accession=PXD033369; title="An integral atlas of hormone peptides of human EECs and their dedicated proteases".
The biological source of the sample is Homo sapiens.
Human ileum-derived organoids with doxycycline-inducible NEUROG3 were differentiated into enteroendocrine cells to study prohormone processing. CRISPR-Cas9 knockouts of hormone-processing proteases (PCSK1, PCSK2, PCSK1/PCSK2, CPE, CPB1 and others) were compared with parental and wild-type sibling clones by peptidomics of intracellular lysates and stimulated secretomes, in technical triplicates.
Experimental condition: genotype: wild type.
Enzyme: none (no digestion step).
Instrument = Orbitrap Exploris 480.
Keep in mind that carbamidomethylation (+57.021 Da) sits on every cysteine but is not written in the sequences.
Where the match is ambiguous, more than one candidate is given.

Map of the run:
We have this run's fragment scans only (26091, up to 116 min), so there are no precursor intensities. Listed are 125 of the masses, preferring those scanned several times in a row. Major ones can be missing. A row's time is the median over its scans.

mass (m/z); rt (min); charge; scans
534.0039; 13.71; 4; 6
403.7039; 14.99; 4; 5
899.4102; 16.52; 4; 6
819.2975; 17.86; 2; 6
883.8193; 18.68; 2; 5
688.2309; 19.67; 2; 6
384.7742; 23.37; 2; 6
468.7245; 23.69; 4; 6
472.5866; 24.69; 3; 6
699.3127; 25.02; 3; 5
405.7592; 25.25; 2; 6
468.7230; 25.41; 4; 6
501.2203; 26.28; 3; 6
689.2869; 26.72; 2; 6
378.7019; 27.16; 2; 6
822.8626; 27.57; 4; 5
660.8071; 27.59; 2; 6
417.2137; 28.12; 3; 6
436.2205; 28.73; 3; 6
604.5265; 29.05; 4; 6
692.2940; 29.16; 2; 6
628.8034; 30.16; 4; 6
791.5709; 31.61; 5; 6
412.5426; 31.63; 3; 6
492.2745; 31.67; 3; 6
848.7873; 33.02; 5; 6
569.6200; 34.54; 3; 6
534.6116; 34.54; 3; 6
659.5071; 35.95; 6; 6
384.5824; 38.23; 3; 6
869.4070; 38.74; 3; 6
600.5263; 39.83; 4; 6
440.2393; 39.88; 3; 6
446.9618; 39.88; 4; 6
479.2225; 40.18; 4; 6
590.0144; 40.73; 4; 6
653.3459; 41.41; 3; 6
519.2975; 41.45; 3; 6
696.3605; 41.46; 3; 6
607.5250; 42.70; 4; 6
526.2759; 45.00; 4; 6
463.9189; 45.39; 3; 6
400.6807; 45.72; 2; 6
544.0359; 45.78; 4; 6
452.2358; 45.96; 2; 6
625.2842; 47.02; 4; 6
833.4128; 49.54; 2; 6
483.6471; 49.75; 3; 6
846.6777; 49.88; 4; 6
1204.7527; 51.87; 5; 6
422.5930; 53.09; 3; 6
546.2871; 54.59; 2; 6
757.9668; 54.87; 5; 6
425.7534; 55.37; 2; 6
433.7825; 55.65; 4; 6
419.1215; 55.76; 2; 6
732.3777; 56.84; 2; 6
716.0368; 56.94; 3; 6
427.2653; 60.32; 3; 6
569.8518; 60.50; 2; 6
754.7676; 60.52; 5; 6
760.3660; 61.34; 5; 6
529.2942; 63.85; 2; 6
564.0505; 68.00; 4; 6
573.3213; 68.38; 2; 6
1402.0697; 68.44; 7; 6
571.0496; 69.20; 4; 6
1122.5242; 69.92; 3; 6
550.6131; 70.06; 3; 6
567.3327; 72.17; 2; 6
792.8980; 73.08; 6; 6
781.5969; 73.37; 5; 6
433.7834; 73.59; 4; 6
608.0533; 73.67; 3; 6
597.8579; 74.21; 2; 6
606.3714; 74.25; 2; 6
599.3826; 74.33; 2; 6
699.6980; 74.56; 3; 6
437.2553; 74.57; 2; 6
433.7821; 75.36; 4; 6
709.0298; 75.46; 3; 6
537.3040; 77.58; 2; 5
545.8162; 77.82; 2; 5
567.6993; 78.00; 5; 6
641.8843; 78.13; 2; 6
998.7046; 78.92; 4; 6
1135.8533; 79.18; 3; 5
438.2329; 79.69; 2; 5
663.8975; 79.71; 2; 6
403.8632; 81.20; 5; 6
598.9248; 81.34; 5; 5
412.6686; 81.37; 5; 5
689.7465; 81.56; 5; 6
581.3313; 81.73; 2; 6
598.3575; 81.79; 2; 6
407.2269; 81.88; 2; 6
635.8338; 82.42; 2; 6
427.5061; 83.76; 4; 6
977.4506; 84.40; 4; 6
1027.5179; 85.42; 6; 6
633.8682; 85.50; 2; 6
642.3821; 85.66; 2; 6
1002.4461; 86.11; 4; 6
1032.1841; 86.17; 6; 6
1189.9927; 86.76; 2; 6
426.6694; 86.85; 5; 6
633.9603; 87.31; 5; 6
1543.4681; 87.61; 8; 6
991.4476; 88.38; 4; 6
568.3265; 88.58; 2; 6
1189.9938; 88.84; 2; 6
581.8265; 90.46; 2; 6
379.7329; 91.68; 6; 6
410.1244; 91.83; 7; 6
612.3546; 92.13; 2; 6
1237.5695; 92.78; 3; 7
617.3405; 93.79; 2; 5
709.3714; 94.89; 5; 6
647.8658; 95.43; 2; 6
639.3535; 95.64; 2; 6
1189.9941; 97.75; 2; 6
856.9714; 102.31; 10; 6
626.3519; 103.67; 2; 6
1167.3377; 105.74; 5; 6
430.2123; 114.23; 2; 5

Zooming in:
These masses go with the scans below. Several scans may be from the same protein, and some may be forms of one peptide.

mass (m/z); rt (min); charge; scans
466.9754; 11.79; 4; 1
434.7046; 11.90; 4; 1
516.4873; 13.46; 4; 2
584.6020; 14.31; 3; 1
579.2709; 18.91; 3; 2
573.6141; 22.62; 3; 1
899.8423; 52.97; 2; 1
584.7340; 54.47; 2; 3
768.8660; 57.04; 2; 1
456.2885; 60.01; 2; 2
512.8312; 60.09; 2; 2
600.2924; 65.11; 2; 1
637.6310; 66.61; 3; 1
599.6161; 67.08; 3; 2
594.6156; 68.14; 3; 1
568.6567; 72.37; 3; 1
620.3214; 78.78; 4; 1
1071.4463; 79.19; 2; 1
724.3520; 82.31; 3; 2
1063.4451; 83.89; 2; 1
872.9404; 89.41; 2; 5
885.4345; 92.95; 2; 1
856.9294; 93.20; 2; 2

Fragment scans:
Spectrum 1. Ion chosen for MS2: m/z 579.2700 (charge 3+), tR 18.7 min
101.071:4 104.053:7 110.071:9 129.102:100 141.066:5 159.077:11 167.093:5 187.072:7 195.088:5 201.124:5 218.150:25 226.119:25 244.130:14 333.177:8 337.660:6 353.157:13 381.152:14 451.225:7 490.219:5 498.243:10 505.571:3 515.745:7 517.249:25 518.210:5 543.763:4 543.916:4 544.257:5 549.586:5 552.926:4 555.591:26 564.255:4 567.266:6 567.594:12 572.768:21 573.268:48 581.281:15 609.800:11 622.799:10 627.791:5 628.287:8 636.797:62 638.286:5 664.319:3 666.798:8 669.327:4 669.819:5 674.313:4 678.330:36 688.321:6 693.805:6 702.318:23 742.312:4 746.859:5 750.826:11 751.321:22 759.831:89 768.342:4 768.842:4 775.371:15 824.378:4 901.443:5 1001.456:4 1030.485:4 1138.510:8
Top candidate: GEGHHRVQENQMDKA (99%)
Source protein: Secretogranin-1 (CHGB, P05060)
Assigned peaks:
101.071  imm(Q)
104.053  imm(M)
110.071  imm(H)
159.077  a2
167.093  y3^2
187.072  b2
195.088  int GH
201.124  y2-NH3
218.150  y2
244.130  int DK
333.177  y3
337.660  b6^2
353.157  a4
381.152  b4
451.225  b8^2
490.219  a5
498.243  y12^3
515.745  b9^2
517.249  y13^3
518.210  b5
564.255  b10-NH3^2
572.768  b10^2
573.268  precursor-H2O^3
609.800  y10^2
627.791  b11-H2O^2
628.287  b11-NH3^2
636.797  b11^2
669.327  y11-H2O^2
669.819  y11-NH3^2
674.313  b6
678.330  y11^2
693.805  b12-NH3^2
702.318  b12^2
746.859  y12^2
750.826  b13-H2O^2
751.321  b13-NH3^2
759.831  b13^2
775.371  y13^2
901.443  b8
1030.485  b9

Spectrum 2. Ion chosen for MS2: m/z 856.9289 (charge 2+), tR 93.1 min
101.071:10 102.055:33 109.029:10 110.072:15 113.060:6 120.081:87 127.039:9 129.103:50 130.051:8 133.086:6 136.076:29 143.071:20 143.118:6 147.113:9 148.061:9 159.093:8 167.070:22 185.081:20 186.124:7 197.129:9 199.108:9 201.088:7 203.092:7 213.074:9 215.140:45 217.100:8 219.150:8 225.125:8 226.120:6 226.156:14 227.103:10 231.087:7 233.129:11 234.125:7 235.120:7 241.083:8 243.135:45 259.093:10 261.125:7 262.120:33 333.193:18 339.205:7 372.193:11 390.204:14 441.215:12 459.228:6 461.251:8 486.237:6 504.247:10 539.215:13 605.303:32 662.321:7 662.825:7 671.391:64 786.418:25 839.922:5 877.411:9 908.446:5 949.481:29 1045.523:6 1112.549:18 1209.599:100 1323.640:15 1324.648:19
Top candidate: ELFNPYYDPLQWK (90%)
Source protein: Secretogranin-1 (CHGB, P05060)
Assigned peaks:
101.071  imm(Q)
102.055  a1
120.081  imm(F)
129.103  y1-H2O
136.076  imm(Y)
147.113  y1
159.093  imm(W)
215.140  a2
225.125  b2-H2O
233.129  int PY-CO
234.125  int FN-CO
243.135  b2
261.125  int PY
262.120  int FN
333.193  y2
339.205  int PLQ
372.193  b3-H2O
390.204  b3
461.251  y3
486.237  b4-H2O
504.247  b4
539.215  int PYYD
605.303  y9^2
662.321  y10^2
662.825  y10^2 iso1
671.391  y5
786.418  y6
949.481  y7
1112.549  y8
1209.599  y9
1323.640  y10
1324.648  y10 iso1

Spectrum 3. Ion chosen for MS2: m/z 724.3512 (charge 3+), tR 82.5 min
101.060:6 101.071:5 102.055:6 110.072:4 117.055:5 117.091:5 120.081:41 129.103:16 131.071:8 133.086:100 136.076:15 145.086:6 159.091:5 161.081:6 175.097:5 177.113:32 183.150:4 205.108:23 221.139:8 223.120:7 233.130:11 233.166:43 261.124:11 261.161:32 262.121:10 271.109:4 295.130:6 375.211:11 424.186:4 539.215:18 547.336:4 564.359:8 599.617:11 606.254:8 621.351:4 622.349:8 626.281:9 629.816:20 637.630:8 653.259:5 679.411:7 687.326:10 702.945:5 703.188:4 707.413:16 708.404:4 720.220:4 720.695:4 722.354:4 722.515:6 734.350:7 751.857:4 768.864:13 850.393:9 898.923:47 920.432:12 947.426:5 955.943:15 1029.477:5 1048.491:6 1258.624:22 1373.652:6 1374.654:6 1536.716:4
Top candidate: LFNPYYDPLQWKSSHFE (99%)
Source protein: Secretogranin-1 (CHGB, P05060)
Assigned peaks:
101.071  imm(Q)
102.055  imm(E)
110.072  imm(H)
120.081  imm(F)
136.076  imm(Y)
159.091  imm(W)
233.130  int PY-CO
233.166  a2
261.124  int PY
261.161  b2
262.121  int FN
295.130  y2
424.186  int PYY
539.215  int PYYD
599.617  y14^3
606.254  y5
629.816  y10^2
637.630  y15^3
687.326  y11^2
734.350  y6
768.864  y12^2
850.393  y13^2
898.923  y14^2
920.432  y7
947.426  y15-NH3^2
955.943  y15^2
1029.477  y16^2
1048.491  y8
1258.624  y10
1373.652  y11
1374.654  y11 iso1
1536.716  y12

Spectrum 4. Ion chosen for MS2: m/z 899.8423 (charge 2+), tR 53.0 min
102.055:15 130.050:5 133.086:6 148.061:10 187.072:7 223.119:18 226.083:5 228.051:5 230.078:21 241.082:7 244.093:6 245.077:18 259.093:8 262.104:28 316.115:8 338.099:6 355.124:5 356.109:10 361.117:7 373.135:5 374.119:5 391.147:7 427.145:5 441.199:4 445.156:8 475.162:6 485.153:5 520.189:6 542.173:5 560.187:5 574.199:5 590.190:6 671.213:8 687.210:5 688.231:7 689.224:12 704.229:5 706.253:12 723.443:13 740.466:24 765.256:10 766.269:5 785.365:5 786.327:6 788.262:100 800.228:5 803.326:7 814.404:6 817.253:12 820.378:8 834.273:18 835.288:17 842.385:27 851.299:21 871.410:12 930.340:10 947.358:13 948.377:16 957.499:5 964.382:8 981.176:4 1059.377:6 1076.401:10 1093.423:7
Top candidate: DNMNDNFLEGEEENE (99%)
Source protein: Secretogranin-1 (CHGB, P05060)
Assigned peaks:
102.055  imm(E)
130.050  y1-H2O
148.061  y1
187.072  int EG
230.078  b2
241.082  int EE-H2O
244.093  y2-H2O
245.077  y2-NH3
259.093  int EE
262.104  y2
316.115  int EGE
361.117  b3
373.135  y3-H2O
374.119  y3-NH3
391.147  y3
445.156  int EGEE
475.162  b4
520.189  y4
590.190  b5
687.210  b6-NH3
689.224  y6-NH3
704.229  b6
706.253  y6
834.273  b7-NH3
835.288  y7
851.299  b7
947.358  b8-NH3
948.377  y8
964.382  b8
1076.401  b9-NH3
1093.423  b9

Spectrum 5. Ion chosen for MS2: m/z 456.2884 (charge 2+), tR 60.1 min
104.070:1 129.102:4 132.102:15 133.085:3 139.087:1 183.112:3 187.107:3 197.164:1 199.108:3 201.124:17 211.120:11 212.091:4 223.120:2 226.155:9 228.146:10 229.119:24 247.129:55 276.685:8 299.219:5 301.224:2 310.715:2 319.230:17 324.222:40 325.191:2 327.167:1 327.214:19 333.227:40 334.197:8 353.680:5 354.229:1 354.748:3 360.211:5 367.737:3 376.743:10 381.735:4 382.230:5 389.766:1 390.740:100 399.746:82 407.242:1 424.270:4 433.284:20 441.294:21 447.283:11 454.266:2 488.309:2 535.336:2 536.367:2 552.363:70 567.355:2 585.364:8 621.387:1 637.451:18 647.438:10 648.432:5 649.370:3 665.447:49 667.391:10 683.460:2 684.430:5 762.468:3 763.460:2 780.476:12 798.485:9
Top candidate: ARVPKLDL (99%)
Source protein: Secretogranin-1 (CHGB, P05060)
Assigned peaks:
132.102  y1
211.120  b2-NH3
226.155  int PK
228.146  b2
229.119  y2-H2O
247.129  y2
276.685  b5^2
299.219  a3
324.222  b6-H2O^2
327.214  b3
333.227  b6^2
360.211  y3
381.735  b7-H2O^2
382.230  b7-NH3^2
390.740  b7^2
407.242  b4-NH3
424.270  b4
447.283  precursor-H2O^2
454.266  int PKLD
488.309  y4
535.336  b5-NH3
552.363  b5
567.355  y5-H2O
585.364  y5
637.451  a6
647.438  b6-H2O
665.447  b6
684.430  y6
762.468  b7-H2O
780.476  b7

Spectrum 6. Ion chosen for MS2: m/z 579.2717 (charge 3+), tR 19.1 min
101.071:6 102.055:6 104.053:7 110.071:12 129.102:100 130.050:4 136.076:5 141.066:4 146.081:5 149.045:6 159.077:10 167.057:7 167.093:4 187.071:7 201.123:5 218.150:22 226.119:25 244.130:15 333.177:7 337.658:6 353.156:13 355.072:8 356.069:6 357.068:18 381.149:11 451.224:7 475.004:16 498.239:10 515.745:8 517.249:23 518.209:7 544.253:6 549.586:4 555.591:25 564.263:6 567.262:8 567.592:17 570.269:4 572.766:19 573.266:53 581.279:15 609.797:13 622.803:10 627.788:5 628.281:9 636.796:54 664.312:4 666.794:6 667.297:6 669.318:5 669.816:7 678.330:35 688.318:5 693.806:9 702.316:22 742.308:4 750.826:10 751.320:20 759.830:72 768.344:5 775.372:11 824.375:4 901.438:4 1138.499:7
The same precursor as scan 1 and at about the same time. The peaks in common include scan 1's y2, y3, y3^2, y10^2, y11^2, y12^3, y13^2 and y13^3.
Top candidate: GEGHHRVQENQMDKA (99%)
Source protein: Secretogranin-1 (CHGB, P05060)
Assigned peaks:
101.071  imm(Q)
102.055  imm(E)
104.053  imm(M)
110.071  imm(H)
159.077  a2
167.093  y3^2
187.071  b2
201.123  y2-NH3
218.150  y2
244.130  int DK
333.177  y3
337.658  b6^2
353.156  a4
381.149  b4
451.224  b8^2
498.239  y12^3
515.745  b9^2
517.249  y13^3
518.209  b5
572.766  b10^2
573.266  precursor-H2O^3
609.797  y10^2
627.788  b11-H2O^2
628.281  b11-NH3^2
636.796  b11^2
669.318  y11-H2O^2
669.816  y11-NH3^2
678.330  y11^2
693.806  b12-NH3^2
702.316  b12^2
750.826  b13-H2O^2
751.320  b13-NH3^2
759.830  b13^2
775.372  y13^2
901.438  b8

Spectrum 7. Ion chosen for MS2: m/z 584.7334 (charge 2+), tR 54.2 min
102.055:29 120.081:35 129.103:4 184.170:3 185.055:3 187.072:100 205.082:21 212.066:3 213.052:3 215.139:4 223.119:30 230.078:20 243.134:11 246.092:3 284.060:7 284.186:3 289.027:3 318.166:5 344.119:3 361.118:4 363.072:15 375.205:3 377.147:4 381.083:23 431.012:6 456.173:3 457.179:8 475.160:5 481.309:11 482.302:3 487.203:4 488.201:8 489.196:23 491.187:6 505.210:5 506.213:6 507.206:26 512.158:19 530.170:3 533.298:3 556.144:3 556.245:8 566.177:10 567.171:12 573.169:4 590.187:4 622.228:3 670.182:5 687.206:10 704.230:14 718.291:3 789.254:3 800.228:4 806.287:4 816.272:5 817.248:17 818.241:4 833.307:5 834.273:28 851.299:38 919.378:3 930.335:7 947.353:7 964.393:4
Against scan 4, the neutral mass is about 630.22 Da lighter. Shared peaks include that scan's b2, b3, b4, b5, b6 and b7. Moved by the same mass: scan 4's y8 to 318.166 (y3 here).
Top candidate: DNMNDNFLEG (99%)
Source protein: Secretogranin-1 (CHGB, P05060)
Assigned peaks:
102.055  imm(E)
120.081  imm(F)
187.072  y2-H2O
205.082  y2
212.066  b2-H2O
213.052  b2-NH3
215.139  int LE-CO
230.078  b2
243.134  int LE
246.092  int NM
318.166  y3
344.119  int NDN
361.118  b3
375.205  int NFL
377.147  int DNF
475.160  b4
491.187  int NDNF
590.187  b5
687.206  b6-NH3
704.230  b6
834.273  b7-NH3
851.299  b7
947.353  b8-NH3

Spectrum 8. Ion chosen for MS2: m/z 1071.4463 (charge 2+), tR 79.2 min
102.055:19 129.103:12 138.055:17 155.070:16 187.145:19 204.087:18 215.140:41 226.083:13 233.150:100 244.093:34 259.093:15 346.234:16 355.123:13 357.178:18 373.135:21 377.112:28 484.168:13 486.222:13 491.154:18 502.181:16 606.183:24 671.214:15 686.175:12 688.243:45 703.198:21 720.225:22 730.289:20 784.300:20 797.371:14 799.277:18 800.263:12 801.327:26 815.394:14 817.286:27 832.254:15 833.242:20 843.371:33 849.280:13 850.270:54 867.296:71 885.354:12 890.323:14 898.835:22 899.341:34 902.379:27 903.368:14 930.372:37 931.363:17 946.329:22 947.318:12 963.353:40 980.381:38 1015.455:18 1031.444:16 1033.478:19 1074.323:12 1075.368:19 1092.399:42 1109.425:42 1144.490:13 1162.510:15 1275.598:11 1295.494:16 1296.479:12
Top candidate: DNM[Oxidation]NDNFLEGEEENELTL (99%)
Source protein: Secretogranin-1 (CHGB, P05060)
Assigned peaks:
102.055  imm(E)
215.140  y2-H2O
226.083  int EN-H2O
233.150  y2
244.093  int EN
259.093  int EE
346.234  y3
355.123  int EEN-H2O
357.178  int NEL
373.135  int EEN
377.112  b3
486.222  int ENEL
491.154  b4
502.181  int EEEN
606.183  b5
703.198  b6-NH3
720.225  b6
849.280  b7-H2O
850.270  b7-NH3
867.296  b7
963.353  b8-NH3
980.381  b8
1015.455  y9-H2O
1033.478  y9
1092.399  b9-NH3
1109.425  b9
1144.490  y10-H2O
1162.510  y10
1275.598  y11
1295.494  b11

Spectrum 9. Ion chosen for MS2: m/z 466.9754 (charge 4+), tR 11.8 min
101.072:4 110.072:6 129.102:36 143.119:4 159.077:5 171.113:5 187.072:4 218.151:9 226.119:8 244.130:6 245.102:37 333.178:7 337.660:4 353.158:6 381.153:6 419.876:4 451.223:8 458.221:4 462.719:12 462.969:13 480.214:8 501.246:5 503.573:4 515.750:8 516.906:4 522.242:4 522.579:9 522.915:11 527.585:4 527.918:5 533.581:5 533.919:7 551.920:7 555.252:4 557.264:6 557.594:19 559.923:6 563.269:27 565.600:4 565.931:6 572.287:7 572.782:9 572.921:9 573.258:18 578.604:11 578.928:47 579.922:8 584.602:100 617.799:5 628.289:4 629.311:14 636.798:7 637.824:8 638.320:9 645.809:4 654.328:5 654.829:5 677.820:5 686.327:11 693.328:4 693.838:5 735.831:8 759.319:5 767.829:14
Top candidate: LGEGHHRVQENQM[Oxidation]DKA (99%)
Source protein: Secretogranin-1 (CHGB, P05060)
Assigned peaks:
101.072  imm(Q)
110.072  imm(H)
143.119  a2
171.113  b2
218.151  y2
333.178  y3
381.153  int GEGH
419.876  b11^3
462.719  precursor-NH3^4
462.969  precursor-NH3^4 iso1
480.214  y4
503.573  y12^3
522.579  y13^3
522.915  y13^3 iso1
565.600  y14^3
565.931  y14^3 iso1
572.287  b10^2
584.602  y15^3
617.799  y10^2
629.311  b11^2
654.328  y11-CH4SO^2
654.829  y11-CH4SO^2 iso1
677.820  y11-NH3^2
686.327  y11^2

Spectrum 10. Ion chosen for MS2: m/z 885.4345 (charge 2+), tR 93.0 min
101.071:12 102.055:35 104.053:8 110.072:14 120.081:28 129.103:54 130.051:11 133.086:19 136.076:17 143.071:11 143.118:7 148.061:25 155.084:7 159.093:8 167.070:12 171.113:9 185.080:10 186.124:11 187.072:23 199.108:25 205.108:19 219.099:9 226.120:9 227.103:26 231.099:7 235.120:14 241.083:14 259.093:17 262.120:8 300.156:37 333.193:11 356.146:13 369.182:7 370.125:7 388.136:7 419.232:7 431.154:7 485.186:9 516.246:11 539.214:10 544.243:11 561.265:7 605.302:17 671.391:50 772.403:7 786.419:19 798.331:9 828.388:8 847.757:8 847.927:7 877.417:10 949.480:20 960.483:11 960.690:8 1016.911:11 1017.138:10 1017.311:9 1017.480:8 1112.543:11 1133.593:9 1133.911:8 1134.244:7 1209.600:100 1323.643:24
Relative to scan 2, the neutral mass is about 57.01 Da heavier. Recurring here: that scan's y2, y5, y6, y7, y8, y9, y9^2 and y10. Moved by the same mass: that scan's b4 to 561.265 (b5 here).
Top candidate: GELFNPYYDPLQWK (99%)
Source protein: Secretogranin-1 (CHGB, P05060)
Assigned peaks:
101.071  imm(Q)
102.055  imm(E)
120.081  imm(F)
129.103  y1-H2O
136.076  imm(Y)
159.093  imm(W)
187.072  b2
300.156  b3
333.193  y2
539.214  int PYYD
544.243  b5-NH3
561.265  b5
605.302  y9^2
671.391  y5
786.419  y6
949.480  y7
1112.543  y8
1209.600  y9
1323.643  y10

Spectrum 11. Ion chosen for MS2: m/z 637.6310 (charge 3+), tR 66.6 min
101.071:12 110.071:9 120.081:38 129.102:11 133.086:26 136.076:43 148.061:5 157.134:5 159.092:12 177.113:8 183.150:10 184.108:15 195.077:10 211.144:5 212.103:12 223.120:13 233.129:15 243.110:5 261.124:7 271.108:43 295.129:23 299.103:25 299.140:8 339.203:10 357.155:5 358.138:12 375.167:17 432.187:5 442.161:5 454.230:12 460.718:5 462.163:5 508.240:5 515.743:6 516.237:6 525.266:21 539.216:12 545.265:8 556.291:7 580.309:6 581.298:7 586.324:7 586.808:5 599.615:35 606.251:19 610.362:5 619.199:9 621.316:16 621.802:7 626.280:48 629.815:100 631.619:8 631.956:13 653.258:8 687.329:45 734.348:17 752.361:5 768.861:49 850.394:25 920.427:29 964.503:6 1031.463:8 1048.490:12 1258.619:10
Compared with scan 3, the neutral mass is about 260.16 Da lighter. The peaks in common include scan 3's y7, y8, y10, y10^2, y11^2, y12^2, y13^2 and y14^3.
Top candidate: NPYYDPLQWKSSHFE (99%)
Source protein: Secretogranin-1 (CHGB, P05060)
Assigned peaks:
101.071  imm(Q)
110.071  imm(H)
120.081  imm(F)
136.076  imm(Y)
148.061  y1
159.092  imm(W)
183.150  int PL-CO
184.108  a2
195.077  b2-NH3
211.144  int PL
212.103  b2
233.129  int PY-CO
261.124  int PY
295.129  y2
339.203  int PLQ
357.155  b3-H2O
358.138  b3-NH3
375.167  b3
432.187  y3
442.161  int YYD
454.230  int DPLQ
460.718  y7^2
515.743  y8-H2O^2
516.237  y8-NH3^2
539.216  int PYYD
599.615  y14^3
606.251  y5
629.815  y10^2
631.619  precursor-H2O^3
631.956  precursor-NH3^3
653.258  b5
687.329  y11^2
734.348  y6
768.861  y12^2
850.394  y13^2
920.427  y7
1031.463  y8-NH3
1048.490  y8
1258.619  y10

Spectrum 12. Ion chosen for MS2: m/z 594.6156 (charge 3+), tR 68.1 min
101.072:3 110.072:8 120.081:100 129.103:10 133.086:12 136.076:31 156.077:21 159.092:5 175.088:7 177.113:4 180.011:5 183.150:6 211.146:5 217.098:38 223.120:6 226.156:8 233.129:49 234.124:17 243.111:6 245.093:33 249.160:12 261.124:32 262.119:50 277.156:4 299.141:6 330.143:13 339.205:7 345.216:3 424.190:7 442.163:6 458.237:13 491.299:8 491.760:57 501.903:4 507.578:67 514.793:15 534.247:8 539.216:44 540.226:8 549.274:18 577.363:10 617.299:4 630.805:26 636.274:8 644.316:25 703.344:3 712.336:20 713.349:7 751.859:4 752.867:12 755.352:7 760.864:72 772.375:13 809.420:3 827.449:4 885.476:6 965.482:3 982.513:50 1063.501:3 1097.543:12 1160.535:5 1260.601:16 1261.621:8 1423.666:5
Top candidate: FNPYYDPLQWKSSH (99%)
Source protein: Secretogranin-1 (CHGB, P05060)
Assigned peaks:
101.072  imm(Q)
110.072  imm(H)
120.081  imm(F)
136.076  imm(Y)
156.077  y1
159.092  imm(W)
183.150  int PL-CO
211.146  int PL
233.129  int PY-CO
234.124  a2
243.111  y2
245.093  b2-NH3
261.124  int PY
262.119  b2
330.143  y3
339.205  int PLQ
424.190  int PYY
442.163  int YYD
458.237  y4
491.760  y8^2
507.578  y12^3
539.216  int PYYD
549.274  y9^2
630.805  y10^2
644.316  y5
712.336  y11^2
751.859  y12-H2O^2
755.352  y6-NH3
760.864  y12^2
772.375  y6
965.482  y8-NH3
982.513  y8
1097.543  y9
1260.601  y10
1423.666  y11

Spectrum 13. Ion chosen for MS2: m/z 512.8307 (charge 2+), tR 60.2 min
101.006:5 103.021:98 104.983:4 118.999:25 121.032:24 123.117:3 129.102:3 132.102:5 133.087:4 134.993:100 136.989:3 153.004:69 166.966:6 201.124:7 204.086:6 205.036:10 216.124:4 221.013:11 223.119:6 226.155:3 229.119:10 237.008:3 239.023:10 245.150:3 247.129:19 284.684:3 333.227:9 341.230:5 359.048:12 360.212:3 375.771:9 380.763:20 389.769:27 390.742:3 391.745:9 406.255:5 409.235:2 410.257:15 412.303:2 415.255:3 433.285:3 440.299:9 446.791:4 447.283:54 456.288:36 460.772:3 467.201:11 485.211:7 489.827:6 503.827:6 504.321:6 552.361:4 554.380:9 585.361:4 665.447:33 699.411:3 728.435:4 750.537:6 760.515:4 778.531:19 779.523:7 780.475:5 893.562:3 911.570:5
Relative to scan 5, the neutral mass is about 113.08 Da heavier. The peaks in common include scan 5's y1, y2, y3 and y5. Shifted by that mass, divided by the ion's charge: that scan's b2 to 341.230 (b3 here), b3 to 440.299 (b4 here), b5 to 665.447 (b6 here), b5^2 to 333.227 (b6^2 here), b6 to 778.531 (b7 here).
Top candidate: LARVPKLDL (95%)
Source protein: Secretogranin-1 (CHGB, P05060)
Assigned peaks:
132.102  y1
229.119  y2-H2O
247.129  y2
333.227  b6^2
341.230  b3
360.212  y3
380.763  b7-H2O^2
389.769  b7^2
412.303  a4
440.299  b4
447.283  b8^2
456.288  y8^2
503.827  precursor-H2O^2
504.321  precursor-NH3^2
585.361  y5
665.447  b6
750.537  a7
760.515  b7-H2O
778.531  b7
893.562  b8
911.570  y8

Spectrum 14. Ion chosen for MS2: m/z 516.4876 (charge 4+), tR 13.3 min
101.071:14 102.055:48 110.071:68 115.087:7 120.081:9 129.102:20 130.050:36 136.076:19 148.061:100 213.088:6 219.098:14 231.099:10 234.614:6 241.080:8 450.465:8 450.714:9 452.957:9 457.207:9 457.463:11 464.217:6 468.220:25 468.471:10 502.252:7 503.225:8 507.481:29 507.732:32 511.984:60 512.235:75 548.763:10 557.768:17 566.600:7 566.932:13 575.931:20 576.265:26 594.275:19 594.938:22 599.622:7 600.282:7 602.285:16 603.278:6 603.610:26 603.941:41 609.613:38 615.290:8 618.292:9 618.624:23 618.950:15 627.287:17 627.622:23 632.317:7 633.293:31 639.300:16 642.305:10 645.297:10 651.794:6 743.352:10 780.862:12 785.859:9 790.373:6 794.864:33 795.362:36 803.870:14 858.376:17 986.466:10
Top candidate: EEARFQDKQYSSHHTAE (99%)
Source protein: Secretogranin-1 (CHGB, P05060)
Assigned peaks:
101.071  imm(Q)
102.055  a1
110.071  imm(H)
120.081  imm(F)
130.050  y1-H2O
136.076  imm(Y)
148.061  y1
219.098  y2
231.099  a2
234.614  b4-H2O^2
241.080  b2-H2O
457.207  y4
468.220  b4-H2O
511.984  precursor-H2O^4
512.235  precursor-NH3^4
557.768  b9-H2O^2
594.275  y10^2
602.285  y15^3
615.290  b5-H2O
633.293  b5
639.300  b16^3
645.297  y16^3
651.794  y11^2
743.352  b6-H2O
794.864  b13-H2O^2
795.362  b13-NH3^2
803.870  b13^2
858.376  b7-H2O
986.466  b8-H2O

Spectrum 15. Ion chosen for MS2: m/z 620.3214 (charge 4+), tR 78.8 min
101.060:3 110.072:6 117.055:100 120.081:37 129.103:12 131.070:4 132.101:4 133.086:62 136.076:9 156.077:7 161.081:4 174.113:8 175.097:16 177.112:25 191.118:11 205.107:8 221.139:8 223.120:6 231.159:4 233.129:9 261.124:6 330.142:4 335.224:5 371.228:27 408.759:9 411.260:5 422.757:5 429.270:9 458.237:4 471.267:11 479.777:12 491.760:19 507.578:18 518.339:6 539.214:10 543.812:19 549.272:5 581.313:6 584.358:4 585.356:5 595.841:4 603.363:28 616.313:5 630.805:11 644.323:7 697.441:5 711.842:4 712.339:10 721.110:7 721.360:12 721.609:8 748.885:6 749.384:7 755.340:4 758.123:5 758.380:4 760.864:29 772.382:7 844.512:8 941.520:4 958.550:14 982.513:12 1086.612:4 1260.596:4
Compared with scan 12, this peptide measures about 696.43 Da heavier. Shared peaks include that scan's y8, y8^2, y9^2, y10, y10^2, y11^2, y12^2 and y12^3. Moved by the same mass: that scan's b2 to 958.550 (b8 here).
Top candidate: KRLGELFNPYYDPLQWKSSH (99%)
Source protein: Secretogranin-1 (CHGB, P05060)
Assigned peaks:
110.072  imm(H)
120.081  imm(F)
136.076  imm(Y)
156.077  y1
330.142  y3
422.757  b7^2
458.237  y4
471.267  b8-NH3^2
479.777  b8^2
491.760  y8^2
507.578  y12^3
539.214  int PYYD
549.272  y9^2
584.358  b5
630.805  y10^2
644.323  y5
697.441  b6
712.339  y11^2
748.885  b12^2
749.384  b12^2 iso1
755.340  y6-NH3
760.864  y12^2
772.382  y6
844.512  b7
941.520  b8-NH3
958.550  b8
982.513  y8
1260.596  y10

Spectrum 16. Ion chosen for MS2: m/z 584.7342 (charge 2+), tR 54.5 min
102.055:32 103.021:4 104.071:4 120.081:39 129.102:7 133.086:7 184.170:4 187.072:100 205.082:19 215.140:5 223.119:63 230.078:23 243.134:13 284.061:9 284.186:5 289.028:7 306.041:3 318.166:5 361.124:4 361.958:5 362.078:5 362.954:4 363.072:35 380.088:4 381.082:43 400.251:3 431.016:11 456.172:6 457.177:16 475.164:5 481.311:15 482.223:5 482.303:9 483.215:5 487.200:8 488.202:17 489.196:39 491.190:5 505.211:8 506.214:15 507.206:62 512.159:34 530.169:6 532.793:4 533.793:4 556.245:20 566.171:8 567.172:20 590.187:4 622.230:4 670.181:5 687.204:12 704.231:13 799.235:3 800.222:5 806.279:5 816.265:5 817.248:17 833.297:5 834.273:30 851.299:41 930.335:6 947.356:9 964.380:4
Same precursor as scan 7 and at about the same time. Recurring here: scan 7's b2, b3, b4, b5, b6, b7, y2 and y3.
Top candidate: DNMNDNFLEG (99%)
Source protein: Secretogranin-1 (CHGB, P05060)
Assigned peaks:
102.055  imm(E)
120.081  imm(F)
187.072  y2-H2O
205.082  y2
230.078  b2
318.166  y3
361.124  b3
475.164  b4
491.190  int NDNF
590.187  b5
687.204  b6-NH3
704.231  b6
833.297  b7-H2O
834.273  b7-NH3
851.299  b7
947.356  b8-NH3
964.380  b8

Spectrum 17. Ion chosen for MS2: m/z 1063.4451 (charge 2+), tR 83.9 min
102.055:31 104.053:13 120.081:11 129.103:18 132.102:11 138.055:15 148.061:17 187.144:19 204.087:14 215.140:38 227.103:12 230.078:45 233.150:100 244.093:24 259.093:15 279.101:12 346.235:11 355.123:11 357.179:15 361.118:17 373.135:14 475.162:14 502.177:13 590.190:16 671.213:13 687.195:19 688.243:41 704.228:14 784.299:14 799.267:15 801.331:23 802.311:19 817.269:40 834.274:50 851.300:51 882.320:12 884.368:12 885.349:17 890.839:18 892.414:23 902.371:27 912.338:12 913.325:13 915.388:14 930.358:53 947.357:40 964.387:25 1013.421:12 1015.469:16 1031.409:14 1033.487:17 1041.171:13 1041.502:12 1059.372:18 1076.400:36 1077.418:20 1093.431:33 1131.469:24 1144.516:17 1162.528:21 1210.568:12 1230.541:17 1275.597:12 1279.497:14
Against scan 8, the neutral mass is about 16.00 Da lighter. Recurring here: that scan's y2, y3 and y11. Moved by the same mass: that scan's b3 to 361.118, b4 to 475.162, b5 to 590.190, b6 to 704.228, b7 to 851.300.
Top candidate: DNMNDNFLEGEEENELTL (99%)
Source protein: Secretogranin-1 (CHGB, P05060)
Assigned peaks:
102.055  imm(E)
104.053  imm(M)
120.081  imm(F)
132.102  y1
215.140  y2-H2O
230.078  b2
233.150  y2
244.093  int EN
259.093  int EE
346.235  y3
355.123  int EEN-H2O
357.179  int NEL
361.118  b3
373.135  int EEN
475.162  b4
502.177  int EEEN
590.190  b5
704.228  b6
834.274  b7-NH3
851.300  b7
947.357  b8-NH3
964.387  b8
1015.469  y9-H2O
1076.400  b9-NH3
1093.431  b9
1144.516  y10-H2O
1275.597  y11
1279.497  b11

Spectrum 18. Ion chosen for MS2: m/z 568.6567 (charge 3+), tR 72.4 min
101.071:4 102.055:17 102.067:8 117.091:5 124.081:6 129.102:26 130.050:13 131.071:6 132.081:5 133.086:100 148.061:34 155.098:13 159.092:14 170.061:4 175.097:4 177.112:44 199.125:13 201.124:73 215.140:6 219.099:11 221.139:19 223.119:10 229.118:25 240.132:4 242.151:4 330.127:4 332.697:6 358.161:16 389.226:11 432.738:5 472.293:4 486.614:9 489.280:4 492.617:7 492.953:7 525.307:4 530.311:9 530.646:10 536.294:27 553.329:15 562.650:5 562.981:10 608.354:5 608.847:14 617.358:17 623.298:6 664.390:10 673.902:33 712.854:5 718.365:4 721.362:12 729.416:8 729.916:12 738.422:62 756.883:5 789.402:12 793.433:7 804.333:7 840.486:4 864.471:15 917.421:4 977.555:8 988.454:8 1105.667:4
Top candidate: DLELQKIAEKFSQR-[Amidated] (99%)
Source protein: Secretogranin-1 (CHGB, P05060)
Assigned peaks:
101.071  imm(Q)
102.055  imm(E)
201.124  a2
229.118  b2
242.151  int LQ
332.697  y5^2
358.161  b3
389.226  y3
432.738  y7^2
489.280  y8^2
492.617  y12^3
492.953  y12^3 iso1
530.311  y13^3
530.646  y13^3 iso1
536.294  y4
553.329  y9^2
562.650  precursor-H2O^3
562.981  precursor-NH3^3
608.354  y10-H2O^2
608.847  y10-NH3^2
617.358  y10^2
664.390  y5
673.902  y11^2
729.416  y12-H2O^2
729.916  y12-H2O^2 iso1
738.422  y12^2
793.433  y6
840.486  b7
864.471  y7
977.555  y8

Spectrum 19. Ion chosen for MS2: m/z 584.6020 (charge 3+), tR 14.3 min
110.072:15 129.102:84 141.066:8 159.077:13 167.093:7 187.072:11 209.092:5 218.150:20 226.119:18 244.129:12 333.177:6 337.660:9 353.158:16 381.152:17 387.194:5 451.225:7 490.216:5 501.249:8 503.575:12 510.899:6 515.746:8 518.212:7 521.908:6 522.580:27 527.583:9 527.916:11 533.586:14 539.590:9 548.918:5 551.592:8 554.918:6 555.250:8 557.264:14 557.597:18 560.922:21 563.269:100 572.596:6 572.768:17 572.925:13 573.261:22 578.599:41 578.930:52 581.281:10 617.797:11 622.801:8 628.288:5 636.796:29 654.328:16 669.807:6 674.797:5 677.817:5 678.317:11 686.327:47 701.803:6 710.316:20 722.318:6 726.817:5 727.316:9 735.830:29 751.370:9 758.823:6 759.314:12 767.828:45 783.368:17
Compared with scan 6, this peptide measures about 15.99 Da heavier. The peaks in common include scan 6's b6^2, b8^2, b9^2, b10^2, b11^2, y2, y3 and y3^2. Moved by the same mass, divided by the ion's charge: scan 6's b12^2 to 710.316, b13^2 to 767.828, y10^2 to 617.797, y11^2 to 686.327, y12^3 to 503.575.
Top candidate: GEGHHRVQENQM[Oxidation]DKA (99%)
Source protein: Secretogranin-1 (CHGB, P05060)
Assigned peaks:
110.072  imm(H)
159.077  a2
167.093  y3^2
187.072  b2
218.150  y2
244.129  int DK
333.177  y3
337.660  b6^2
353.158  a4
381.152  b4
387.194  b7^2
451.225  b8^2
490.216  y8^2
503.575  y12^3
515.746  b9^2
518.212  b5
522.580  y13^3
563.269  precursor-CH4SO^3
572.768  b10^2
578.599  precursor-H2O^3
578.930  precursor-NH3^3
617.797  y10^2
628.288  b11-NH3^2
636.796  b11^2
654.328  y11-CH4SO^2
677.817  y11-NH3^2
686.327  y11^2
701.803  b12-NH3^2
710.316  b12^2
722.318  y6
751.370  y13-CH4SO^2
758.823  b13-H2O^2
759.314  b13-NH3^2
767.828  b13^2
783.368  y13^2

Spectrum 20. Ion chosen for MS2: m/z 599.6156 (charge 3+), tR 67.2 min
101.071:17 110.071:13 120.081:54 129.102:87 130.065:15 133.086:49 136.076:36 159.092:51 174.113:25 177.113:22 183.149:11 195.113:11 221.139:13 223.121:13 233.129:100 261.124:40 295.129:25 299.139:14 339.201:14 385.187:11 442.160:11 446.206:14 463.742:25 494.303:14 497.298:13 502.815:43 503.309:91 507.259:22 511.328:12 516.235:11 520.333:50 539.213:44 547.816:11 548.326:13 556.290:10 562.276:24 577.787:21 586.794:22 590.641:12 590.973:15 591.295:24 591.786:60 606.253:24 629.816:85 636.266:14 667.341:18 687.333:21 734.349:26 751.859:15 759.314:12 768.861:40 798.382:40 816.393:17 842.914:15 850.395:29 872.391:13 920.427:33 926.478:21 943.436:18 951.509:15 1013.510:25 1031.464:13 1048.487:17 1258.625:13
Against scan 11, the neutral mass is about 114.05 Da lighter. The peaks in common include scan 11's y6, y7, y8, y10, y10^2, y11^2, y12^2 and y13^2. Moved by the same mass: scan 11's b3 to 261.124 (b2 here), b5 to 539.213 (b4 here).
Top candidate: PYYDPLQWKSSHFE (99%)
Source protein: Secretogranin-1 (CHGB, P05060)
Assigned peaks:
101.071  imm(Q)
110.071  imm(H)
120.081  imm(F)
136.076  imm(Y)
159.092  imm(W)
233.129  a2
261.124  b2
295.129  y2
339.201  int PLQ
442.160  int YYD
516.235  y8-NH3^2
539.213  b4
606.253  y5
629.816  y10^2
636.266  b5
687.333  y11^2
734.349  y6
751.859  b12^2
768.861  y12^2
816.393  b13-H2O^2
850.395  y13^2
920.427  y7
1031.464  y8-NH3
1048.487  y8
1258.625  y10

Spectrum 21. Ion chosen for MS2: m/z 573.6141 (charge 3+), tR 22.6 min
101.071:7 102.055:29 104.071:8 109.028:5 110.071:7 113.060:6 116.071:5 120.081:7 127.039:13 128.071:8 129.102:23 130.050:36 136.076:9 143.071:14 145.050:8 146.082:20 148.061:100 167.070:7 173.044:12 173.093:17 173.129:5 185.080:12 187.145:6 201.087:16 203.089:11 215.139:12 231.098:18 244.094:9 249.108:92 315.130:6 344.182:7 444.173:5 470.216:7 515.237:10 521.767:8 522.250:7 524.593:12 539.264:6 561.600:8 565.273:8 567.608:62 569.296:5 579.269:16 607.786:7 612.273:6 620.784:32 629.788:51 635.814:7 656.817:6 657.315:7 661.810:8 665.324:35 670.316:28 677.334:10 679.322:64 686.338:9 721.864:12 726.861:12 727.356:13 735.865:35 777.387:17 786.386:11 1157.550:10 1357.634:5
Top candidate: AENEKDRADQTVLTE (99%)
Source protein: Secretogranin-1 (CHGB, P05060)
Assigned peaks:
101.071  imm(Q)
102.055  imm(E)
130.050  y1-H2O
148.061  y1
173.093  a2
187.145  int LT-CO
201.087  b2
215.139  int LT
231.098  y2-H2O
244.094  int EN
249.108  y2
315.130  b3
344.182  y3-H2O
444.173  b4
515.237  b9^2
565.273  y10-H2O^2
567.608  precursor-H2O^3
579.269  b10^2
620.784  b11-H2O^2
629.788  b11^2
670.316  b12-H2O^2
679.322  b12^2
726.861  b13-H2O^2
727.356  b13-NH3^2
735.865  b13^2
777.387  b14-H2O^2
786.386  b14^2
1357.634  b12

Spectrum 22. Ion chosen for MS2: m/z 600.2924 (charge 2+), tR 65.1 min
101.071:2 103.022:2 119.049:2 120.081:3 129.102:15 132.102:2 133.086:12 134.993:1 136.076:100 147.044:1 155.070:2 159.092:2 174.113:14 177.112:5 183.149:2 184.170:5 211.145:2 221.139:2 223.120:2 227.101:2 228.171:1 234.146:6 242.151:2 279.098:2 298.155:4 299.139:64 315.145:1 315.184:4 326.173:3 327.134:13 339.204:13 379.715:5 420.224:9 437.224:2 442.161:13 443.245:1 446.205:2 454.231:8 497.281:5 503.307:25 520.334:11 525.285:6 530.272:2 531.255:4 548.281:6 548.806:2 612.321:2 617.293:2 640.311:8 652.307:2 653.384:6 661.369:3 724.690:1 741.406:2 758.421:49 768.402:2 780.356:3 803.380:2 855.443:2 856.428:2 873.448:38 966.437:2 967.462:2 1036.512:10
Top candidate: YYDPLQWKS (99%)
Source protein: Secretogranin-1 (CHGB, P05060)
Assigned peaks:
101.071  imm(Q)
136.076  imm(Y)
159.092  imm(W)
183.149  int PL-CO
211.145  int PL
234.146  y2
242.151  int LQ
279.098  int YD
299.139  a2
315.145  int QW
315.184  int WK
326.173  int DPL
327.134  b2
339.204  int PLQ
379.715  y6^2
420.224  y3
437.224  y7^2
442.161  b3
454.231  int DPLQ
525.285  int PLQW
530.272  y4-H2O
531.255  y4-NH3
548.281  y4
661.369  y5
758.421  y6
780.356  b6
855.443  y7-H2O
856.428  y7-NH3
873.448  y7
966.437  b7
1036.512  y8

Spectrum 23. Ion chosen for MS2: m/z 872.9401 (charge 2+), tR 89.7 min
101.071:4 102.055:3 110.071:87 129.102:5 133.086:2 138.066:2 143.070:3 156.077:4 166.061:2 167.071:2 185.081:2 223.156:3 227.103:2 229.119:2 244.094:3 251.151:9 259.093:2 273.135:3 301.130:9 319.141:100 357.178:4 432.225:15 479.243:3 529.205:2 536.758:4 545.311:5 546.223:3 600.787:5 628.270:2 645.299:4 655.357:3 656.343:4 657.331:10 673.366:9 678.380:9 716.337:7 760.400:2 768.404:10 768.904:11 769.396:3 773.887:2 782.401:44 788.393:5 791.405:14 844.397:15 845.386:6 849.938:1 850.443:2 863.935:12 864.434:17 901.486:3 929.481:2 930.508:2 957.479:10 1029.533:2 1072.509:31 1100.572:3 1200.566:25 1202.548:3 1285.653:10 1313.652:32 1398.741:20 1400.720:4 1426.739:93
Top candidate: [Gln->pyro-Glu]-QYDRVAQLDQLLHY (99%)
Source protein: Secretogranin-1 (CHGB, P05060)
Assigned peaks:
101.071  imm(Q)
110.071  imm(H)
223.156  int LH-CO
229.119  int LD
244.094  int DQ
251.151  int LH
301.130  y2-H2O
319.141  y2
357.178  int QLD
432.225  y3
479.243  b8^2
529.205  b4-NH3
536.758  b9^2
545.311  y4
600.787  b10^2
628.270  b5-NH3
645.299  b5
656.343  y5-NH3
657.331  b11^2
673.366  y5
678.380  y11^2
716.337  b6
773.887  b13-NH3^2
782.401  b13^2
788.393  y6
844.397  b7
863.935  precursor-H2O^2
864.434  precursor-NH3^2
901.486  y7
929.481  a8
957.479  b8
1029.533  y8
1072.509  b9
1100.572  y9
1200.566  b10
1285.653  a11
1313.652  b11
1398.741  a12
1426.739  b12

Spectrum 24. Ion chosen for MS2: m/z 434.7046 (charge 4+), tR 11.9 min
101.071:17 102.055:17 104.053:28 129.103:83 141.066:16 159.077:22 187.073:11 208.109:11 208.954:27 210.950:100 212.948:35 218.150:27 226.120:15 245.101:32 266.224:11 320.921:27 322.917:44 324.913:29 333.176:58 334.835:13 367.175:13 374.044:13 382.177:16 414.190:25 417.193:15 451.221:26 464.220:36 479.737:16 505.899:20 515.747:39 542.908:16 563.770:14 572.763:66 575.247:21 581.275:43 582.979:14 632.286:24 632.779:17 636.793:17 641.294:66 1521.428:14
Same neutral mass as scan 1, in a different charge state, but 7 min earlier. The peaks in common include scan 1's b2, b8^2, b9^2, b10^2, b11^2, y2 and y3.
Top candidate: GEGHHRVQENQMDKA (99%)
Source protein: Secretogranin-1 (CHGB, P05060)
Assigned peaks:
101.071  imm(Q)
102.055  imm(E)
104.053  imm(M)
159.077  a2
187.073  b2
218.150  y2
333.176  y3
382.177  b10^3
451.221  b8^2
464.220  y4
515.747  b9^2
572.763  b10^2
575.247  y5-NH3
636.793  b11^2

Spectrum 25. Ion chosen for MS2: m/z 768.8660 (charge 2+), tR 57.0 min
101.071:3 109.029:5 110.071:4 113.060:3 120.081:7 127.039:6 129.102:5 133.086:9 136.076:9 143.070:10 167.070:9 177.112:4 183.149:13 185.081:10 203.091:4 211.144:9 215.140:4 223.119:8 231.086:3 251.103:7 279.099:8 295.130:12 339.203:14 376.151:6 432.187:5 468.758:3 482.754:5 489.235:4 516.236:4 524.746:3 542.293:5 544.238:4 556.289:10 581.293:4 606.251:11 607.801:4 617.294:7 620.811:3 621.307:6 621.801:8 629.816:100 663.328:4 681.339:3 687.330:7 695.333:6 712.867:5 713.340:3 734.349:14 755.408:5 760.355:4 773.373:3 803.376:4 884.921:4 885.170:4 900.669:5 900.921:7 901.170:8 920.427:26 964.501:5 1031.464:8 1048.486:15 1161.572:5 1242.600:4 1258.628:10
Relative to scan 20, this peptide measures about 260.11 Da lighter. Shared peaks include scan 20's y2, y5, y6, y7, y8, y10, y10^2 and y11^2. Moved by the same mass, divided by the ion's charge: that scan's b4 to 279.099 (b2 here), b5 to 376.151 (b3 here), b12^2 to 621.801 (b10^2 here).
Top candidate: YDPLQWKSSHFE (99%)
Source protein: Secretogranin-1 (CHGB, P05060)
Assigned peaks:
101.071  imm(Q)
110.071  imm(H)
120.081  imm(F)
136.076  imm(Y)
183.149  int PL-CO
211.144  int PL
251.103  a2
279.099  b2
295.130  y2
339.203  int PLQ
376.151  b3
432.187  y3
489.235  b4
516.236  y8-NH3^2
524.746  y8^2
581.293  y9^2
606.251  y5
617.294  b5
620.811  y10-H2O^2
621.307  y10-NH3^2
621.801  b10^2
629.816  y10^2
687.330  y11^2
695.333  b11^2
734.349  y6
760.355  precursor-NH3^2
803.376  b6
920.427  y7
1031.464  y8-NH3
1048.486  y8
1161.572  y9
1242.600  b10
1258.628  y10

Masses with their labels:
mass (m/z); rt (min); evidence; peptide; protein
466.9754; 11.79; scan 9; LGEGHHRVQENQM[Oxidation]DKA; CHGB
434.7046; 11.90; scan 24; GEGHHRVQENQMDKA; CHGB
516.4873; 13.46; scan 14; EEARFQDKQYSSHHTAE; CHGB
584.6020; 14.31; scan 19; GEGHHRVQENQM[Oxidation]DKA; CHGB
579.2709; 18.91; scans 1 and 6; GEGHHRVQENQMDKA; CHGB
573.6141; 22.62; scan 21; AENEKDRADQTVLTE; CHGB
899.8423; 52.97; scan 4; DNMNDNFLEGEEENE; CHGB
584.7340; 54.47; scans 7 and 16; DNMNDNFLEG; CHGB
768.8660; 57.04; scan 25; YDPLQWKSSHFE; CHGB
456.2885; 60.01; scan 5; ARVPKLDL; CHGB
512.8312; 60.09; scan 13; LARVPKLDL; CHGB
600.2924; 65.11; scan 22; YYDPLQWKS; CHGB
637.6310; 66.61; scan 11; NPYYDPLQWKSSHFE; CHGB
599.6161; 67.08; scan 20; PYYDPLQWKSSHFE; CHGB
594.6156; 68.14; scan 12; FNPYYDPLQWKSSH; CHGB
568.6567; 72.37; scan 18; DLELQKIAEKFSQR-[Amidated]; CHGB
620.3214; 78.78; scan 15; KRLGELFNPYYDPLQWKSSH; CHGB
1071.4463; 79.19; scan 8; DNM[Oxidation]NDNFLEGEEENELTL; CHGB
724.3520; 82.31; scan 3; LFNPYYDPLQWKSSHFE; CHGB
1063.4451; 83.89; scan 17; DNMNDNFLEGEEENELTL; CHGB
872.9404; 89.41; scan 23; [Gln->pyro-Glu]-QYDRVAQLDQLLHY; CHGB
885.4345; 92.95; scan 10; GELFNPYYDPLQWK; CHGB
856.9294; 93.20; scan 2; ELFNPYYDPLQWK; CHGB

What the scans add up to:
- Scans 1, 2, 3, 4, 5, 6, 7, 8, 9, 10, 11, 12, 13, 14, 15, 16, 17, 18, 19, 20, 21, 22, 23, 24 and 25: 20 peptides of Secretogranin-1 (CHGB, P05060). These scans cover residues 441-456, 497-513, 516-537, 540-557, 589-597, 600-613, 636-650 and 663-676 of its 677 residues.